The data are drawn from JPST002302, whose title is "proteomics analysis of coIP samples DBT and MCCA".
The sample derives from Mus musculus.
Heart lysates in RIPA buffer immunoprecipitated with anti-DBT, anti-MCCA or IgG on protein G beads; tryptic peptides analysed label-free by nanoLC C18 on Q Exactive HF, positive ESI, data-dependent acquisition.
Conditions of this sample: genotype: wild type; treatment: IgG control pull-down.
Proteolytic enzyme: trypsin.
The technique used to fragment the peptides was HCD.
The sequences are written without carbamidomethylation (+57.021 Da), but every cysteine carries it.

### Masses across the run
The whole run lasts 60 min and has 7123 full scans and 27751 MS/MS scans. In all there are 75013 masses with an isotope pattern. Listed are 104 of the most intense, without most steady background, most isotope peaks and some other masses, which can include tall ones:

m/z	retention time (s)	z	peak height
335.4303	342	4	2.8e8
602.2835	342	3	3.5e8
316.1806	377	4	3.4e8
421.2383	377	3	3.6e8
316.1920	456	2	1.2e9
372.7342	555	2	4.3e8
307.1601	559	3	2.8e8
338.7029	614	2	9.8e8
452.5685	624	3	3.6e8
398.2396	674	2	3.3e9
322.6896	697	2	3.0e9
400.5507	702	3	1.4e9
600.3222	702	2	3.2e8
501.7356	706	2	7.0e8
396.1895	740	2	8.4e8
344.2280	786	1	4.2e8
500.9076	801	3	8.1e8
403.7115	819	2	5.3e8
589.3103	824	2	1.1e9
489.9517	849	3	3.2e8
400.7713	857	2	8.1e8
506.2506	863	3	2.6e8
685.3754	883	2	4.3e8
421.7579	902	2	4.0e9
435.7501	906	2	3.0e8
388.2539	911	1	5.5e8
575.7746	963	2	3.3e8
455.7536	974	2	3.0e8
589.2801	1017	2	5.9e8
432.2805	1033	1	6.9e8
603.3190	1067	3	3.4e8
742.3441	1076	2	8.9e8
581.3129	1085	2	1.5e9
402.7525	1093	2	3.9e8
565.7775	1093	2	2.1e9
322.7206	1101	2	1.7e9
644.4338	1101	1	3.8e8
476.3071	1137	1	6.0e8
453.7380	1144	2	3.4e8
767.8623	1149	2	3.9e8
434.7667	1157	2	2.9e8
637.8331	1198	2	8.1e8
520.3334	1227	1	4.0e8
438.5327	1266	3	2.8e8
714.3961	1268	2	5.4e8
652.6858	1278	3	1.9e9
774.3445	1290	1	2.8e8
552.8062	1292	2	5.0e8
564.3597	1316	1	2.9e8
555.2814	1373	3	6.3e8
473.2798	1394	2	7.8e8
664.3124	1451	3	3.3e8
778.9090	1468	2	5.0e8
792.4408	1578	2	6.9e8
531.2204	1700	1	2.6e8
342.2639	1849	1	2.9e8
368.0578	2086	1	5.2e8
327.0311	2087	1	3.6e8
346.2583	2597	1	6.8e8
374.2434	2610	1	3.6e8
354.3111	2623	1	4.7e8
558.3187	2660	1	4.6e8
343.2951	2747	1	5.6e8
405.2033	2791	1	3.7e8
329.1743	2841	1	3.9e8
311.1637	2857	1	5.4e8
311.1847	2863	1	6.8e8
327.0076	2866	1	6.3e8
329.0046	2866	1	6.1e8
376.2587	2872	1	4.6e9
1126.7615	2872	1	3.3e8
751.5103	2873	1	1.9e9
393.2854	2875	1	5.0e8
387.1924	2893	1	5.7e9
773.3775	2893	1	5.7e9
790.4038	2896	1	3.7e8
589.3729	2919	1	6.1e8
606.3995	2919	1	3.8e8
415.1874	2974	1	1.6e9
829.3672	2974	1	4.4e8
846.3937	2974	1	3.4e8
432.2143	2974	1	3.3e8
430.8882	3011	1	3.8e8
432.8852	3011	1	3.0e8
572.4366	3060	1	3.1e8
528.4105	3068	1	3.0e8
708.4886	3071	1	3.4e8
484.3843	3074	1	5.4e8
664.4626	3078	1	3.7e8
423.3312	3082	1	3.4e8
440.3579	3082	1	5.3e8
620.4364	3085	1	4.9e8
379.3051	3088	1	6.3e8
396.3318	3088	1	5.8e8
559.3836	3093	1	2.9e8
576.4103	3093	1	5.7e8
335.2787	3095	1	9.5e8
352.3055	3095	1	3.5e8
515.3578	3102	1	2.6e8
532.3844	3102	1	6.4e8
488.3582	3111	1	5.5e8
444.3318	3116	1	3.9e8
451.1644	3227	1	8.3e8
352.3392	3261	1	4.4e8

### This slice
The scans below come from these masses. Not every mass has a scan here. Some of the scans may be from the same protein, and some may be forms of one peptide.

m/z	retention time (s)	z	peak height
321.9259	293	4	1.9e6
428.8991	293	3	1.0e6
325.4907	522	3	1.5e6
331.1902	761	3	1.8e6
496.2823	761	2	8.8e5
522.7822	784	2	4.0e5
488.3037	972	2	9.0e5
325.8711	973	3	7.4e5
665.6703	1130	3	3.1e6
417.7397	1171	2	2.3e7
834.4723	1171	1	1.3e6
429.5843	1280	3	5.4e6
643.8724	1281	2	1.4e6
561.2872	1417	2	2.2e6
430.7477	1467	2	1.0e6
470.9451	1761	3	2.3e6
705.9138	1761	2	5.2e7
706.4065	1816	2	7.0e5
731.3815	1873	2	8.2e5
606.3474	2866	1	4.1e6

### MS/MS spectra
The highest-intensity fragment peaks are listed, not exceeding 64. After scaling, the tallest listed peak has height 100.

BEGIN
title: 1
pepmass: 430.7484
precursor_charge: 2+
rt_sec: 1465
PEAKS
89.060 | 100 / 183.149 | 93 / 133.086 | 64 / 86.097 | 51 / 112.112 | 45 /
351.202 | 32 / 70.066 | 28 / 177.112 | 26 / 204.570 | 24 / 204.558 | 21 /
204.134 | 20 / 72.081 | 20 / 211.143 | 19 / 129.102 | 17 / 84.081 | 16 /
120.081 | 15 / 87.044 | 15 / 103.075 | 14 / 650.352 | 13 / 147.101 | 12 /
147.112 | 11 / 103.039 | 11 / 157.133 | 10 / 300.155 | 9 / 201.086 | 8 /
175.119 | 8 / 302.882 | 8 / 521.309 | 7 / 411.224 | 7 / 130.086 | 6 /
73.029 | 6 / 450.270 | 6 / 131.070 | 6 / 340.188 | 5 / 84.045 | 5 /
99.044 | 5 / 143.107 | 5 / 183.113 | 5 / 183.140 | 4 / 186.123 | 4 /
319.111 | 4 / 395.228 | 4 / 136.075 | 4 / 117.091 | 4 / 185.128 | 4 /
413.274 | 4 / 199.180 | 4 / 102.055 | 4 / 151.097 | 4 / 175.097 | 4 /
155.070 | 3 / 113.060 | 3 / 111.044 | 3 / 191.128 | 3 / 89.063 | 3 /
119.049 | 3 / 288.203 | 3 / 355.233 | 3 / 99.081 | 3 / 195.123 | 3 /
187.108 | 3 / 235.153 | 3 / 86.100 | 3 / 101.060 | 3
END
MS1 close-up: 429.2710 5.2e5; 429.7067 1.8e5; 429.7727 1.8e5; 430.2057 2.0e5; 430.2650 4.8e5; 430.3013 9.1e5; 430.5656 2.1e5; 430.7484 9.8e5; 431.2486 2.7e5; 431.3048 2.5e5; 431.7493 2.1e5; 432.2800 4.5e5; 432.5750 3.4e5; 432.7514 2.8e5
First choice: [Delta:H(2)C(2)]-ALEAVFGK (very likely, 85%)
Protein: RNA binding motif protein, X-linked-like-1 (Rbmxl1, Q91VM5) (or a close relative)
Labelled peaks: a1+ (70.066); Imm-V (72.081); Imm-E-H2O (84.045); Imm-K-NH3 (84.081); Imm-L/I (86.097); Imm-E (102.055); Imm-F (120.081); y1-H2O+ (129.102); y1-NH3+ (130.086); y1+ (147.112); a2+ (183.149); y2-H2O+ (186.123); y2-NH3+ (187.108); y2+ (204.134); b2+ (211.143); int EAV (300.155); b3+ (340.188); y3+ (351.202); b4+ (411.224); y4+ (450.270); y5+ (521.309); y6+ (650.352)

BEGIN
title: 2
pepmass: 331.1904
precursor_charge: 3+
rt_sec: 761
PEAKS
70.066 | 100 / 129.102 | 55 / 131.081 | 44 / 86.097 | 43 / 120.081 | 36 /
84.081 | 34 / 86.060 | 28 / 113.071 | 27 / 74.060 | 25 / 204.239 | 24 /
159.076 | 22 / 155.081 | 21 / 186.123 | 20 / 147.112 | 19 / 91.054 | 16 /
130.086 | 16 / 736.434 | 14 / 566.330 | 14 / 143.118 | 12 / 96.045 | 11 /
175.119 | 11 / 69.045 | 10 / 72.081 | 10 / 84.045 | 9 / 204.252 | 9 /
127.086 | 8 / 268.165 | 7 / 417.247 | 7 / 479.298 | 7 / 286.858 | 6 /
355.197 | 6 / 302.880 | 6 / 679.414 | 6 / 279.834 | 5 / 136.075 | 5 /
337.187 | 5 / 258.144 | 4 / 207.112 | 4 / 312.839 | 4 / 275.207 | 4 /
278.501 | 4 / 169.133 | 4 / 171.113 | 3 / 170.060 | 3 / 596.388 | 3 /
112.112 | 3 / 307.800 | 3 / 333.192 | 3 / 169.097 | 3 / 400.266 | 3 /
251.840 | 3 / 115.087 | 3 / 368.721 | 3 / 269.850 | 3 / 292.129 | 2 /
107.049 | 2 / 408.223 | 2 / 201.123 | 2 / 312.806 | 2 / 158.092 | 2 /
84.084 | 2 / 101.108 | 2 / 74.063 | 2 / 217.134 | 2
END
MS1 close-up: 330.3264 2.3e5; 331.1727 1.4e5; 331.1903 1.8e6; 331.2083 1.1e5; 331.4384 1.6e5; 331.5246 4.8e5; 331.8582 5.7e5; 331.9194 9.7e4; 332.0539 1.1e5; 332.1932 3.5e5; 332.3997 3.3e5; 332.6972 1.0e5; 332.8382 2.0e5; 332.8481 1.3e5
First choice: GTPGLSFGKK (near certain, 99%)
Protein: Isobutyryl-CoA dehydrogenase, mitochondrial (Acad8, Q9D7B6)
Labelled peaks: Imm-P (70.066); y1++ (74.060); Imm-K-NH3 (84.081); Imm-L/I (86.097); Imm-K (101.108); Imm-F (120.081); int PG-CO (127.086); y1-H2O+ (129.102); y1-NH3+ (130.086); a2+ (131.081); int GL-CO (143.118); y1+ (147.112); int PG (155.081); b2+ (159.076); int GL (171.113); int GK (186.123); int LS (201.123); int GLS (258.144); int PGL (268.165); y2+ (275.207); y8+++ (278.501); int SFG (292.129); int FGK (333.192); int PGLS (355.197); y7++ (368.721); b5-H2O+ (408.223); y8++ (417.247); y4+ (479.298); y5+ (566.330); y6+ (679.414); y7+ (736.434)

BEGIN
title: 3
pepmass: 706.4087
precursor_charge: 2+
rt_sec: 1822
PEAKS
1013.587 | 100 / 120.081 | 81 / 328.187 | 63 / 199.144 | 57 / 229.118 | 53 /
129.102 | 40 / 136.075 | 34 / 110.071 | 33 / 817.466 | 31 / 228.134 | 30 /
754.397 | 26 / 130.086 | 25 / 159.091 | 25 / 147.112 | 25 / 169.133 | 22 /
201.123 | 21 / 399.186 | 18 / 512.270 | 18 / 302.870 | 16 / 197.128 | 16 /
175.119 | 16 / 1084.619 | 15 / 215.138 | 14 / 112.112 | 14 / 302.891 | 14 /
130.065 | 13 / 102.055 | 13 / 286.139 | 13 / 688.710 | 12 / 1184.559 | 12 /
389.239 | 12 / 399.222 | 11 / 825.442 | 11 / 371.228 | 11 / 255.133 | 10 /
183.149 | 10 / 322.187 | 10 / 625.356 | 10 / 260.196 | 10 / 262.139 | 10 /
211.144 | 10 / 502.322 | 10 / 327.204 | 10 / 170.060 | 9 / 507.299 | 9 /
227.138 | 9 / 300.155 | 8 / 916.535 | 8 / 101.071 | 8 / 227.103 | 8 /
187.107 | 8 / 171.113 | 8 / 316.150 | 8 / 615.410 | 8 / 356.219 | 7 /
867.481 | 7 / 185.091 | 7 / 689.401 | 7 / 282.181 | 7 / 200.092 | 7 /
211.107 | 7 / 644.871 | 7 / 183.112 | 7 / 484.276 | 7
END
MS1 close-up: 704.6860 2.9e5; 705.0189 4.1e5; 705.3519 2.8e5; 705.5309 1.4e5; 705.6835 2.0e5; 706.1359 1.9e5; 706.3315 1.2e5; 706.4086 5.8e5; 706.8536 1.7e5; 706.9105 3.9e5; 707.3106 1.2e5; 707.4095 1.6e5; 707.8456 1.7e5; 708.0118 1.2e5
First choice: LN[Deamidated]VAPVSDIIEIK (near certain, 98%)
Protein: Electron transfer flavoprotein subunit alpha, mitochondrial (Etfa, Q99LC5)
Labelled peaks: Imm-E (102.055); y1-H2O+ (129.102); y1-NH3+ (130.086); y1+ (147.112); a2+ (201.123); b2-H2O+ (211.107); b2+ (229.118); y2+ (260.196); int N[Deamidated]VA (286.139); int SDI (316.150); b3+ (328.187); int IIE (356.219); y3-H2O+ (371.228); y3+ (389.239); int PVSD (399.186); b4+ (399.222); y4+ (502.322); y9++ (507.299); int PVSDI (512.270); y5+ (615.410); int PVSDII (625.356); y7+ (817.466); y8+ (916.535); y9+ (1013.587); y10+ (1084.619)

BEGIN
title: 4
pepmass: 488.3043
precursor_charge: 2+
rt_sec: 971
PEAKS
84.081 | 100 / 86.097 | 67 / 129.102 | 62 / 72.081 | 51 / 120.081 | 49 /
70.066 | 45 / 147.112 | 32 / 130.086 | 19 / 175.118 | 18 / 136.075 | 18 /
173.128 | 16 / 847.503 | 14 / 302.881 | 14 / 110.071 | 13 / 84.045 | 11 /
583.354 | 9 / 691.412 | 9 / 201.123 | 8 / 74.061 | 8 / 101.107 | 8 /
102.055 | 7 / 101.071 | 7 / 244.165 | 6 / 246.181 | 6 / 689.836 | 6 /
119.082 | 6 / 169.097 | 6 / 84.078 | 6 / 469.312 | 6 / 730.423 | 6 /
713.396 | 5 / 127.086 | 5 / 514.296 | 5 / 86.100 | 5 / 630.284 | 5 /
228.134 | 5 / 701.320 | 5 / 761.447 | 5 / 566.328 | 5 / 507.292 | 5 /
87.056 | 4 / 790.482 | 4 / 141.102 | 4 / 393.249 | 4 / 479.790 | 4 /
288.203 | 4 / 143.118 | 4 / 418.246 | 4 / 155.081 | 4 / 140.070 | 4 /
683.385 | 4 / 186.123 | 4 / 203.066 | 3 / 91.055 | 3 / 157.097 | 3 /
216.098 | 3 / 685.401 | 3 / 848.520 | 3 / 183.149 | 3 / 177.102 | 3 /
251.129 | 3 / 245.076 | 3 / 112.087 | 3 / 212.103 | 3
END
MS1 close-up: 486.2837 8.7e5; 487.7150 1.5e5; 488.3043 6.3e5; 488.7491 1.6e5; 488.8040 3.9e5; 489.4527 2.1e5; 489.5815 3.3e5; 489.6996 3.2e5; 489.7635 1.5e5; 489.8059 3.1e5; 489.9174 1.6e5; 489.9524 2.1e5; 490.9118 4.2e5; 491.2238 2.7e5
First choice: KGVAINFVK (near certain, 99%)
Protein: Eukaryotic initiation factor 4A-III (Eif4a3, Q91VC3)
Labelled peaks: Imm-V (72.081); Imm-K-NH3 (84.081); Imm-L/I (86.097); Imm-N (87.056); a1+ (101.107); Imm-F (120.081); y1-H2O+ (129.102); y1-NH3+ (130.086); y1+ (147.112); int GV (157.097); b2-NH3+ (169.097); b2+ (186.123); int IN (228.134); y2+ (246.181); y3+ (393.249); b5+ (469.312); precursor-NH3++ (479.790); y4+ (507.292); b6-NH3+ (566.328); b6+ (583.354); y6+ (691.412); b7-NH3+ (713.396); b7+ (730.423); y7+ (790.482); y8+ (847.503)

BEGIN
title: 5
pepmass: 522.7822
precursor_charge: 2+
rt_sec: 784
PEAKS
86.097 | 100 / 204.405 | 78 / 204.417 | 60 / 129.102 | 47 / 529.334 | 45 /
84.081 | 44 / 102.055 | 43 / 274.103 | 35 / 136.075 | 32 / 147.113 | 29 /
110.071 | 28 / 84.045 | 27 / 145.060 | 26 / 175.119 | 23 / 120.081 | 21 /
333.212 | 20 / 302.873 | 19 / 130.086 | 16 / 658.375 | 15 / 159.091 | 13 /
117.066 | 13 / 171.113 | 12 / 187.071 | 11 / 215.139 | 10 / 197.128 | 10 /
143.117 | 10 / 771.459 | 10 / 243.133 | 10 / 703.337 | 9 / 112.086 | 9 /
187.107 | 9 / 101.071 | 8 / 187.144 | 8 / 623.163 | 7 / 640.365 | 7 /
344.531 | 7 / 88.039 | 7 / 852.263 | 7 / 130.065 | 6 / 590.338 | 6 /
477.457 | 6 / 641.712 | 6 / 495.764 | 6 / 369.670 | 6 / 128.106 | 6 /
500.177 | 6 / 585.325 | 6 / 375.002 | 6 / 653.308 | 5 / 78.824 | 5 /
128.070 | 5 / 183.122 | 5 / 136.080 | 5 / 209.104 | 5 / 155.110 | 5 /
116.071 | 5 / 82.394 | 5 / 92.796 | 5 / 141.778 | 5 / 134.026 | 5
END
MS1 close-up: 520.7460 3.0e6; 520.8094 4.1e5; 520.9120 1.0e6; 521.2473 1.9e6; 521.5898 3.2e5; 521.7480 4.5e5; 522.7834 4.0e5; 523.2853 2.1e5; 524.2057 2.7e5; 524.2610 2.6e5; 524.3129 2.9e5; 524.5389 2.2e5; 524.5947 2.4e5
First choice: SGEIEPVSVK (near certain, 99%)
Protein: 10 kDa heat shock protein, mitochondrial (Hspe1, Q64433)
Labelled peaks: Imm-E-H2O (84.045); Imm-K-NH3 (84.081); Imm-L/I (86.097); Imm-E (102.055); a2+ (117.066); y1-H2O+ (129.102); y1-NH3+ (130.086); b2+ (145.060); y1+ (147.113); b3+ (274.103); y3+ (333.212); y5+ (529.334); y6-H2O+ (640.365); y6+ (658.375); y7+ (771.459)

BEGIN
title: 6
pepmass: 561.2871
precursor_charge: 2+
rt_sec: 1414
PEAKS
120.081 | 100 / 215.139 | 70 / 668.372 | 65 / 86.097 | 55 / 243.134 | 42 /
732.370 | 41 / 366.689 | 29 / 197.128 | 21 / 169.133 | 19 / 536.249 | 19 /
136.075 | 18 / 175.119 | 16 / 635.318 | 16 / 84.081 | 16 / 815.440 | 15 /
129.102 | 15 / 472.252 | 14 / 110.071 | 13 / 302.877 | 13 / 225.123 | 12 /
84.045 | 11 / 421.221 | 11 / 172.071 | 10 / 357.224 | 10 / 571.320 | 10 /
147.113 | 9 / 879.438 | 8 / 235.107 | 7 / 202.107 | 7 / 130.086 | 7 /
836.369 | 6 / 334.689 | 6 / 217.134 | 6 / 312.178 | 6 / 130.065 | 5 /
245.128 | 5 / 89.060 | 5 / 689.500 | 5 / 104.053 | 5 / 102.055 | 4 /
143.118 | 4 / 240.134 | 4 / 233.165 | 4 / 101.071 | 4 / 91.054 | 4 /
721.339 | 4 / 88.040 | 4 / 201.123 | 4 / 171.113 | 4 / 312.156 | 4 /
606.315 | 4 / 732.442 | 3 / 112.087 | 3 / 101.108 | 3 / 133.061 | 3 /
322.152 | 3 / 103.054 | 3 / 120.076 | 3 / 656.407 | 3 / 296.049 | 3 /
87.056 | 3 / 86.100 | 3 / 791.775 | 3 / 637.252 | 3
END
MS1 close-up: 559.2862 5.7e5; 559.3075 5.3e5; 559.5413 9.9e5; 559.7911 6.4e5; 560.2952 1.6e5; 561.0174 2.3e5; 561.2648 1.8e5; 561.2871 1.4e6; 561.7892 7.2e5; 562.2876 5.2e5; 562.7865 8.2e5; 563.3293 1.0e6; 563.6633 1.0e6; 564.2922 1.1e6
First choice: ELFPVDVM[Oxidation]R (near certain, 99%)
Protein: Isobutyryl-CoA dehydrogenase, mitochondrial (Acad8, Q9D7B6)
Labelled peaks: Imm-E-H2O (84.045); Imm-L/I (86.097); Imm-D (88.040); a1+ (102.055); Imm-M (104.053); Imm-R-NH3 (112.087); Imm-F (120.081); int PV-CO (169.133); y1+ (175.119); int PV (197.128); a2+ (215.139); int FP-CO (217.134); b2-H2O+ (225.123); b2+ (243.134); int FP (245.128); int PVD (312.156); y2+ (322.152); y6-CH4SO++ (334.689); y3-CH4SO+ (357.224); y6++ (366.689); y3+ (421.221); y4-CH4SO+ (472.252); y4+ (536.249); y5-CH4SO+ (571.320); y5+ (635.318); y6-CH4SO+ (668.372); y6+ (732.370); y7-CH4SO+ (815.440); y7+ (879.438)

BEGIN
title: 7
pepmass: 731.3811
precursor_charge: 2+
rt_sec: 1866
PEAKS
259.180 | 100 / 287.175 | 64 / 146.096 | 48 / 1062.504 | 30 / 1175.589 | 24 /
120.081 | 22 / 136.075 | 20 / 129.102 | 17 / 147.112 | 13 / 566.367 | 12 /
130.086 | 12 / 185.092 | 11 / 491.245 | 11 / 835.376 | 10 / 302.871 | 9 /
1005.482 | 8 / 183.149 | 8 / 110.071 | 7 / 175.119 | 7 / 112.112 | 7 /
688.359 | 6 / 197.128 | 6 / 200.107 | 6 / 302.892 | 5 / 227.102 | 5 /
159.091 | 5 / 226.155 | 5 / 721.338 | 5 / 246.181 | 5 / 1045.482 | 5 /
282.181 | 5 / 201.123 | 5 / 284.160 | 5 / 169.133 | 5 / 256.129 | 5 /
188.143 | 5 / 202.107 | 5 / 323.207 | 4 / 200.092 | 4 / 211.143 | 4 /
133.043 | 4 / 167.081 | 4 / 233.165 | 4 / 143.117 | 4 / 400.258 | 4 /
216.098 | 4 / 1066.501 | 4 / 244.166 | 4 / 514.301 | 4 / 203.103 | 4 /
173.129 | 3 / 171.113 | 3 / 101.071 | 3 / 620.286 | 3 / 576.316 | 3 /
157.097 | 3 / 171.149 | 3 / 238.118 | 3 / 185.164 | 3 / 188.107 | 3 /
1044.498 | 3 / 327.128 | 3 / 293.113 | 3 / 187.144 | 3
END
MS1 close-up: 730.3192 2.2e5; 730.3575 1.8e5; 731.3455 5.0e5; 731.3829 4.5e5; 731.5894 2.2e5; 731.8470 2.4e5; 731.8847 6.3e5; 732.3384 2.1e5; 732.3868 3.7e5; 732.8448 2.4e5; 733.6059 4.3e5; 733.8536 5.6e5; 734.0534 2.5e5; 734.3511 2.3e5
First choice: [Delta:H(2)C(2)]-LFIGGLNTETNEK (very likely, 85%)
Protein: RNA binding motif protein, X-linked-like-1 (Rbmxl1, Q91VM5) (or a close relative)
Labelled peaks: a1+ (112.112); Imm-F (120.081); y1-H2O+ (129.102); y1-NH3+ (130.086); int IG-CO (143.117); y1+ (147.112); int IG (171.113); int NT (216.098); a2+ (259.180); b2+ (287.175); b3+ (400.258); y4+ (491.245); b5+ (514.301); y5+ (620.286); y6+ (721.338); y7+ (835.376); y9+ (1005.482); y10-H2O+ (1044.498); y10-NH3+ (1045.482); y10+ (1062.504); y11+ (1175.589)

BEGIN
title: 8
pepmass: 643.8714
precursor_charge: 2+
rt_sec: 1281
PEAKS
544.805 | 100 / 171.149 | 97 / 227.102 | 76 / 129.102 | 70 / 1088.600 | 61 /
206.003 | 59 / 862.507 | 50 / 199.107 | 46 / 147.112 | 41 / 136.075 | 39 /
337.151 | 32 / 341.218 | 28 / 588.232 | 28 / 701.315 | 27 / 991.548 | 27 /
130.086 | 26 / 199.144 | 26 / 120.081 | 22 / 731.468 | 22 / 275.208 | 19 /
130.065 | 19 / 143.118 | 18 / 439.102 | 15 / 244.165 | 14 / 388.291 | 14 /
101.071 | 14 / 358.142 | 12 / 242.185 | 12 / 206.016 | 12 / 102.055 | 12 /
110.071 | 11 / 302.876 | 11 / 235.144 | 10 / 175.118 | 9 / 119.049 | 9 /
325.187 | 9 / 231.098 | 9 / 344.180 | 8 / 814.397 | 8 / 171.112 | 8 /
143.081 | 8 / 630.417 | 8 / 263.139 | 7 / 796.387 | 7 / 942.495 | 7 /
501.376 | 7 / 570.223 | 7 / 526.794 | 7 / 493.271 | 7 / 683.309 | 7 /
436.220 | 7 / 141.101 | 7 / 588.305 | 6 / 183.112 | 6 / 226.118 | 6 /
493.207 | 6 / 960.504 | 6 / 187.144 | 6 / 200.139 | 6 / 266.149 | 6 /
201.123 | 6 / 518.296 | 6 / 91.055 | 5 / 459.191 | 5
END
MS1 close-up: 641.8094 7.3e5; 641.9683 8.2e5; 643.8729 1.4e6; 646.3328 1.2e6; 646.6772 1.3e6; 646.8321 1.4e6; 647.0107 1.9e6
First choice: VVPEMTEILKK (near certain, 99%)
Protein: Electron transfer flavoprotein subunit alpha, mitochondrial (Etfa, Q99LC5)
Labelled peaks: Imm-E (102.055); y1-H2O+ (129.102); y1-NH3+ (130.086); y1+ (147.112); a2+ (171.149); b2+ (199.144); y2+ (275.208); int TEI (344.180); int PEM (358.142); y3+ (388.291); int PEMT (459.191); y4+ (501.376); y9++ (544.805); int PEMTE (588.232); y5+ (630.417); int PEMTEI (701.315); y6+ (731.468); y7+ (862.507); y8+ (991.548); y9+ (1088.600)

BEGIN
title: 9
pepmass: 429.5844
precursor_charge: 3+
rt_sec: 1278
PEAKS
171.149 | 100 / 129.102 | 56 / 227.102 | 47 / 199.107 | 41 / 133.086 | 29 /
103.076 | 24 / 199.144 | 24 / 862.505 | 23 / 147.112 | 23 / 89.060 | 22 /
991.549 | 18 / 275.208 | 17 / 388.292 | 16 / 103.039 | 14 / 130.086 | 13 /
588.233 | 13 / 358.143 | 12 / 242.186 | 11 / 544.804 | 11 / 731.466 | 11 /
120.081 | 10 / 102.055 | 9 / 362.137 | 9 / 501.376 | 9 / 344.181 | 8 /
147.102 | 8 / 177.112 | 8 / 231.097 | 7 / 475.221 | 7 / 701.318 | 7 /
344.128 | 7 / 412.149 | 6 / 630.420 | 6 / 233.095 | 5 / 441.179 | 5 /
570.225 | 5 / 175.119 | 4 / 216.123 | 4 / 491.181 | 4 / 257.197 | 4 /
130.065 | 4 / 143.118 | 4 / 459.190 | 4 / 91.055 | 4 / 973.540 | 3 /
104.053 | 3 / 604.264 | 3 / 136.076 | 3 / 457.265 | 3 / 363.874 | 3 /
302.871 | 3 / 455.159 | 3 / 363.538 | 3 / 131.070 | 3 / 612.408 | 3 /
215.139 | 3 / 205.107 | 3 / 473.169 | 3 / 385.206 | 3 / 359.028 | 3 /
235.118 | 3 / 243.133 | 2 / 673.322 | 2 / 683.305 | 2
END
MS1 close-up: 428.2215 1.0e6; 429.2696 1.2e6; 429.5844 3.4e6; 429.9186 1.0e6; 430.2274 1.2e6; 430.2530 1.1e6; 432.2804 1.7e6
Same neutral mass as scan 8, in a different charge state and at about the same time. Shared peaks include that scan's y2+, y3+, y4+, y5+, y6+, y7+, y8+ and y9++.
First choice: VVPEMTEILKK (near certain, 99%)
Protein: Electron transfer flavoprotein subunit alpha, mitochondrial (Etfa, Q99LC5)
Labelled peaks: Imm-E (102.055); Imm-M (104.053); y1-H2O+ (129.102); y1-NH3+ (130.086); y1+ (147.112); a2+ (171.149); b2+ (199.144); y2-H2O+ (257.197); y2+ (275.208); int EMT-H2O (344.128); int TEI (344.181); int PEM (358.143); int EMT (362.137); y9+++ (363.538); y9+++ isotope (363.874); y3+ (388.292); int TEIL (457.265); int PEMT (459.190); int MTEI (475.221); int EMTE (491.181); y4+ (501.376); y9++ (544.804); int PEMTE (588.233); y5-H2O+ (612.408); y5+ (630.420); int PEMTEI (701.318); y6+ (731.466); y7+ (862.505); y8-H2O+ (973.540); y8+ (991.549)

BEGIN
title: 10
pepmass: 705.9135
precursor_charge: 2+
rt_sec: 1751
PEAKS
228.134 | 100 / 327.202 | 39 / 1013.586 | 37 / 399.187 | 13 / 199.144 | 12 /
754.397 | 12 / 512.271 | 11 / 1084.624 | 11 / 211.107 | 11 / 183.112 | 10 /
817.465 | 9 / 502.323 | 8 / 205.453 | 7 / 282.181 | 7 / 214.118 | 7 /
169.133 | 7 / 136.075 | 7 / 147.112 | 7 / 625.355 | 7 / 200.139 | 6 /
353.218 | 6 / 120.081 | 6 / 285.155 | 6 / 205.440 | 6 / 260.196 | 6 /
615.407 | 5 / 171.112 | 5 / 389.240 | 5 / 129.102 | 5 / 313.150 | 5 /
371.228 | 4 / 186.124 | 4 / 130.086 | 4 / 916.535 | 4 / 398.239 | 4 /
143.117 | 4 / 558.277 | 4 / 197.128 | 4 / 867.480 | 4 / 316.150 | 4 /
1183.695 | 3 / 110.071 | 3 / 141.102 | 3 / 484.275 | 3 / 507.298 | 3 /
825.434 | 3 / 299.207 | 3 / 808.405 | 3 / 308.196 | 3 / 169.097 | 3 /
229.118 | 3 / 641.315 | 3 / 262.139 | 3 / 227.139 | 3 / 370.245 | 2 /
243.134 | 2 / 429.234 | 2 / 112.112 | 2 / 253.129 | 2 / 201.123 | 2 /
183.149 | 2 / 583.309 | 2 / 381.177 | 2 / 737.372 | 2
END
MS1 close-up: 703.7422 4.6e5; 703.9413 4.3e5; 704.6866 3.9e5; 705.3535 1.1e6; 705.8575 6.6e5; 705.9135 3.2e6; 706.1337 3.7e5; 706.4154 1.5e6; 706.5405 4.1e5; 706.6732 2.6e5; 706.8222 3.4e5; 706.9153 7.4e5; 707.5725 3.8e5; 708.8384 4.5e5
Relative to scan 3, this peptide measures about 0.99 Da lighter. Recurring here: that scan's y3+, y4+, y5+, y7+, y8+, y9+, y9++ and y10+. Moved by the same mass: that scan's b2+ to 228.134, b3+ to 327.202, b4+ to 398.239.
First choice: LNVAPVSDIIEIK (near certain, 99%)
Protein: Electron transfer flavoprotein subunit alpha, mitochondrial (Etfa, Q99LC5)
Labelled peaks: y1-H2O+ (129.102); y1-NH3+ (130.086); int AP-CO (141.102); int VA-CO (143.117); y1+ (147.112); int AP (169.097); int PV-CO (169.133); int VA (171.112); int NV-CO (186.124); int PV (197.128); a2+ (200.139); int DI-CO (201.123); b2-NH3+ (211.107); int NV (214.118); b2+ (228.134); int DI (229.118); int IE (243.134); y2+ (260.196); int NVA (285.155); a3+ (299.207); int SDI (316.150); b3+ (327.202); a4+ (370.245); y3-H2O+ (371.228); y3+ (389.240); b4+ (398.239); int PVSD (399.187); int SDII (429.234); y4+ (502.323); y9++ (507.298); int PVSDI (512.271); y5+ (615.407); int PVSDII (625.355); y7+ (817.465); y8+ (916.535); y9+ (1013.586); y10+ (1084.624); y11+ (1183.695)

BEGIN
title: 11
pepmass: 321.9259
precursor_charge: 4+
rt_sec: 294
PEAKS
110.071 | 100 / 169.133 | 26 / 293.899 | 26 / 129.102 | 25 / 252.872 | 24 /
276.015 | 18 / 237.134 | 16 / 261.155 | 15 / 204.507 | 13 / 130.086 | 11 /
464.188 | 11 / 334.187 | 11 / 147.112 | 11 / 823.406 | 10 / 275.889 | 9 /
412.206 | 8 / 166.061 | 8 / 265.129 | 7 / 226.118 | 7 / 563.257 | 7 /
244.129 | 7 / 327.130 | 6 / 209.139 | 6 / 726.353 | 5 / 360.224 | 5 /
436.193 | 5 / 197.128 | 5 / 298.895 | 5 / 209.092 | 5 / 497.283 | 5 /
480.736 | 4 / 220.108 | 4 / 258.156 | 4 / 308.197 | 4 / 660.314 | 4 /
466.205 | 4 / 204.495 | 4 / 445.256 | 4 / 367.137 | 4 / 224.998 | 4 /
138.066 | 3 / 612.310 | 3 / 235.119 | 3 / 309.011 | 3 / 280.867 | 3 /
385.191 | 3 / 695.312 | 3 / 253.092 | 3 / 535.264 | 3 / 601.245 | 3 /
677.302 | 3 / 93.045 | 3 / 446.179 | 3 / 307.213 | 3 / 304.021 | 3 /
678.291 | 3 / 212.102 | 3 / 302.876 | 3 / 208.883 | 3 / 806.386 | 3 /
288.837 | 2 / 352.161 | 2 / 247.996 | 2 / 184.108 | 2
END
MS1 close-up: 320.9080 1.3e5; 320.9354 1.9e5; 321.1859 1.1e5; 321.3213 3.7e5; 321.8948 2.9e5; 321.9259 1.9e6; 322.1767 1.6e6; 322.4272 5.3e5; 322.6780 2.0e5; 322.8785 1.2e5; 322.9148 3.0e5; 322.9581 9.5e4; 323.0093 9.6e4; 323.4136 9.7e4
First choice: KPVHPNDHVNK (near certain, 99%)
Protein: Fumarate hydratase, mitochondrial (Fh, P97807)
Labelled peaks: Imm-H (110.071); y1-H2O+ (129.102); y1-NH3+ (130.086); y1+ (147.112); y2-NH3+ (244.129); y2+ (261.155); b3-H2O+ (307.213); b3-NH3+ (308.197); int PND (327.130); int PVH (334.187); int DHV (352.161); y3+ (360.224); int NDH (367.137); y7++ (412.206); b4-NH3+ (445.256); int HPND (464.188); int NDHV (466.205); y8++ (480.736); y4+ (497.283); int PNDHV (563.257); y5+ (612.310); int PVHPND (660.314); int PNDHVN (677.302); y6+ (726.353); y7-NH3+ (806.386); y7+ (823.406)

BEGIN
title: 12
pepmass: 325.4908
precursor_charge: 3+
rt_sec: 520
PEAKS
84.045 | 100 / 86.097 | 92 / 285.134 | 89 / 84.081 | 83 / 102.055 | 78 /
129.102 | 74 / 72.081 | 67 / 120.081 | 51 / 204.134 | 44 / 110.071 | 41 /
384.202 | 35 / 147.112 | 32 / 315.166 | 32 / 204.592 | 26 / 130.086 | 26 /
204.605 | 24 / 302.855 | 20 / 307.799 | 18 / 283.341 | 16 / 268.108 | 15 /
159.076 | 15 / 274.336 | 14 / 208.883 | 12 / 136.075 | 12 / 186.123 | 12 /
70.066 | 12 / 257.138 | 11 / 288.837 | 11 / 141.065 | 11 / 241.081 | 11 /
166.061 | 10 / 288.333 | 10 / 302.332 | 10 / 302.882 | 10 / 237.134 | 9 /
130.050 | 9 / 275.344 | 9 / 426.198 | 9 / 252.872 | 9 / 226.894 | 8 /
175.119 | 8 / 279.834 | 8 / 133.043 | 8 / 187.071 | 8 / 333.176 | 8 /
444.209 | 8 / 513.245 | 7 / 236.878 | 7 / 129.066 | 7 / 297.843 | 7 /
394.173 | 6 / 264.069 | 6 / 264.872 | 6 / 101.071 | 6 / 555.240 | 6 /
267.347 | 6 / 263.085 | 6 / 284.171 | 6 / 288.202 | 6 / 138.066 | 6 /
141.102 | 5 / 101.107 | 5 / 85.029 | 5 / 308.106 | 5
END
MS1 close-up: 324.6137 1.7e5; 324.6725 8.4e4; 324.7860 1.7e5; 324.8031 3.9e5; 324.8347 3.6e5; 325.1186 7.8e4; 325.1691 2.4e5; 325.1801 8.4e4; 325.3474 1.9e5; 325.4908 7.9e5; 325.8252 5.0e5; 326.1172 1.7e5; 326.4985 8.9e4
First choice: FHVEEEGK (very likely, 95%)
Protein: Phosphoglycerate kinase 1 (Pgk1, P09411) (or a close relative)
Labelled peaks: Imm-V (72.081); Imm-E-H2O (84.045); Imm-K-NH3 (84.081); Imm-K (101.107); Imm-E (102.055); Imm-H (110.071); Imm-F (120.081); y1-H2O+ (129.102); y1-NH3+ (130.086); y1+ (147.112); y2-H2O+ (186.123); y2+ (204.134); a2+ (257.138); b2+ (285.134); y3-H2O+ (315.166); y3+ (333.176); b3+ (384.202); y4-H2O+ (444.209); b4+ (513.245)

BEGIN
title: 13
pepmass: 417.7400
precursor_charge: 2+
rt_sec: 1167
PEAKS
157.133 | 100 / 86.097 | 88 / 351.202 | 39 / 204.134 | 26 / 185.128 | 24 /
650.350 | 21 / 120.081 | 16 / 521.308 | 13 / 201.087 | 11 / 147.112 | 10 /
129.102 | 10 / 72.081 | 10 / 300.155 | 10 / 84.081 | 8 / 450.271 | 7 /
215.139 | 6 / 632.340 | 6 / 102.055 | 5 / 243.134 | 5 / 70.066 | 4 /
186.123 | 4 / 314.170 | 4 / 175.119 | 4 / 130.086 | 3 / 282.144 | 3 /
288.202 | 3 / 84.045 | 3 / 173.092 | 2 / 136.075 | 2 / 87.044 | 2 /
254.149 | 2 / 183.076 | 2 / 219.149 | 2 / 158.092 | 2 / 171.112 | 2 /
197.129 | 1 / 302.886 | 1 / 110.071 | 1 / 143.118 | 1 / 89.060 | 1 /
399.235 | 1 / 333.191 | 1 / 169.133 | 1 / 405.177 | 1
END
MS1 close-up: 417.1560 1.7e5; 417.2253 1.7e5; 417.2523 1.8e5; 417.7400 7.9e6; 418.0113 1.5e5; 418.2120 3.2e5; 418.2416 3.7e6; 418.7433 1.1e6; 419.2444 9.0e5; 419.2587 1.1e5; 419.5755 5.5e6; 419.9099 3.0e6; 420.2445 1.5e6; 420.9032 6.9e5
Relative to scan 1, the neutral mass is about 26.02 Da lighter. The peaks in common include that scan's y1+, y2+, y3+, y4+, y5+ and y6+. Shifted by that mass: that scan's b2+ to 185.128, b3+ to 314.170.
First choice: ALEAVFGK (near certain, 99%)
Protein: RNA binding motif protein, X-linked-like-1 (Rbmxl1, Q91VM5) (or a close relative)
Labelled peaks: Imm-V (72.081); Imm-E-H2O (84.045); Imm-K-NH3 (84.081); Imm-L/I (86.097); Imm-E (102.055); Imm-F (120.081); y1-H2O+ (129.102); y1-NH3+ (130.086); int AV-CO (143.118); y1+ (147.112); a2+ (157.133); int AV (171.112); int EA-CO (173.092); int EA-H2O (183.076); b2+ (185.128); y2-H2O+ (186.123); int EA (201.087); y2+ (204.134); int LE-CO (215.139); int LE (243.134); int EAV-H2O (282.144); int EAV (300.155); b3+ (314.170); y3-H2O+ (333.191); y3+ (351.202); y4+ (450.271); y5+ (521.308); y6-H2O+ (632.340); y6+ (650.350)

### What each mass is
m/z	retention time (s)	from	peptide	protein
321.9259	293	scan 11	KPVHPNDHVNK	Fh
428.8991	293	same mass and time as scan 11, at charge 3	KPVHPNDHVNK	Fh
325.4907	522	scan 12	FHVEEEGK	Pgk1 (or a close relative)
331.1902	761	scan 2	GTPGLSFGKK	Acad8
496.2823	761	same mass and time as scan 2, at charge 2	GTPGLSFGKK	Acad8
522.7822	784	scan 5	SGEIEPVSVK	Hspe1
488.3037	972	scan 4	KGVAINFVK	Eif4a3
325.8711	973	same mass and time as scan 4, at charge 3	KGVAINFVK	Eif4a3
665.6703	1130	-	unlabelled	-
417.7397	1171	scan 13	ALEAVFGK	Rbmxl1 (or a close relative)
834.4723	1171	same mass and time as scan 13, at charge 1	ALEAVFGK	Rbmxl1 (or a close relative)
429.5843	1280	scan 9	VVPEMTEILKK	Etfa
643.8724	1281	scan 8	VVPEMTEILKK	Etfa
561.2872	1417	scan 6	ELFPVDVM[Oxidation]R	Acad8
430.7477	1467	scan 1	[Delta:H(2)C(2)]-ALEAVFGK	Rbmxl1 (or a close relative)
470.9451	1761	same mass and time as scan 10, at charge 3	LNVAPVSDIIEIK	Etfa
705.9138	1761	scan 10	LNVAPVSDIIEIK	Etfa
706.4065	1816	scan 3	LN[Deamidated]VAPVSDIIEIK	Etfa
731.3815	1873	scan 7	[Delta:H(2)C(2)]-LFIGGLNTETNEK	Rbmxl1 (or a close relative)
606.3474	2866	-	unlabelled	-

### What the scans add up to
- Scans 1, 7 and 13: 2 peptides of RNA binding motif protein, X-linked-like-1 (Rbmxl1, Q91VM5). These scans cover residues 10-30 of its 388 residues. Each could also come from a close relative.
- Scans 2 and 6: 2 peptides of Isobutyryl-CoA dehydrogenase, mitochondrial (Acad8, Q9D7B6). These scans cover residues 69-77 and 221-230 of its 413 residues.
- Scans 3, 8, 9 and 10: 2 peptides of Electron transfer flavoprotein subunit alpha, mitochondrial (Etfa, Q99LC5). These scans cover residues 127-139 and 322-332 of its 333 residues.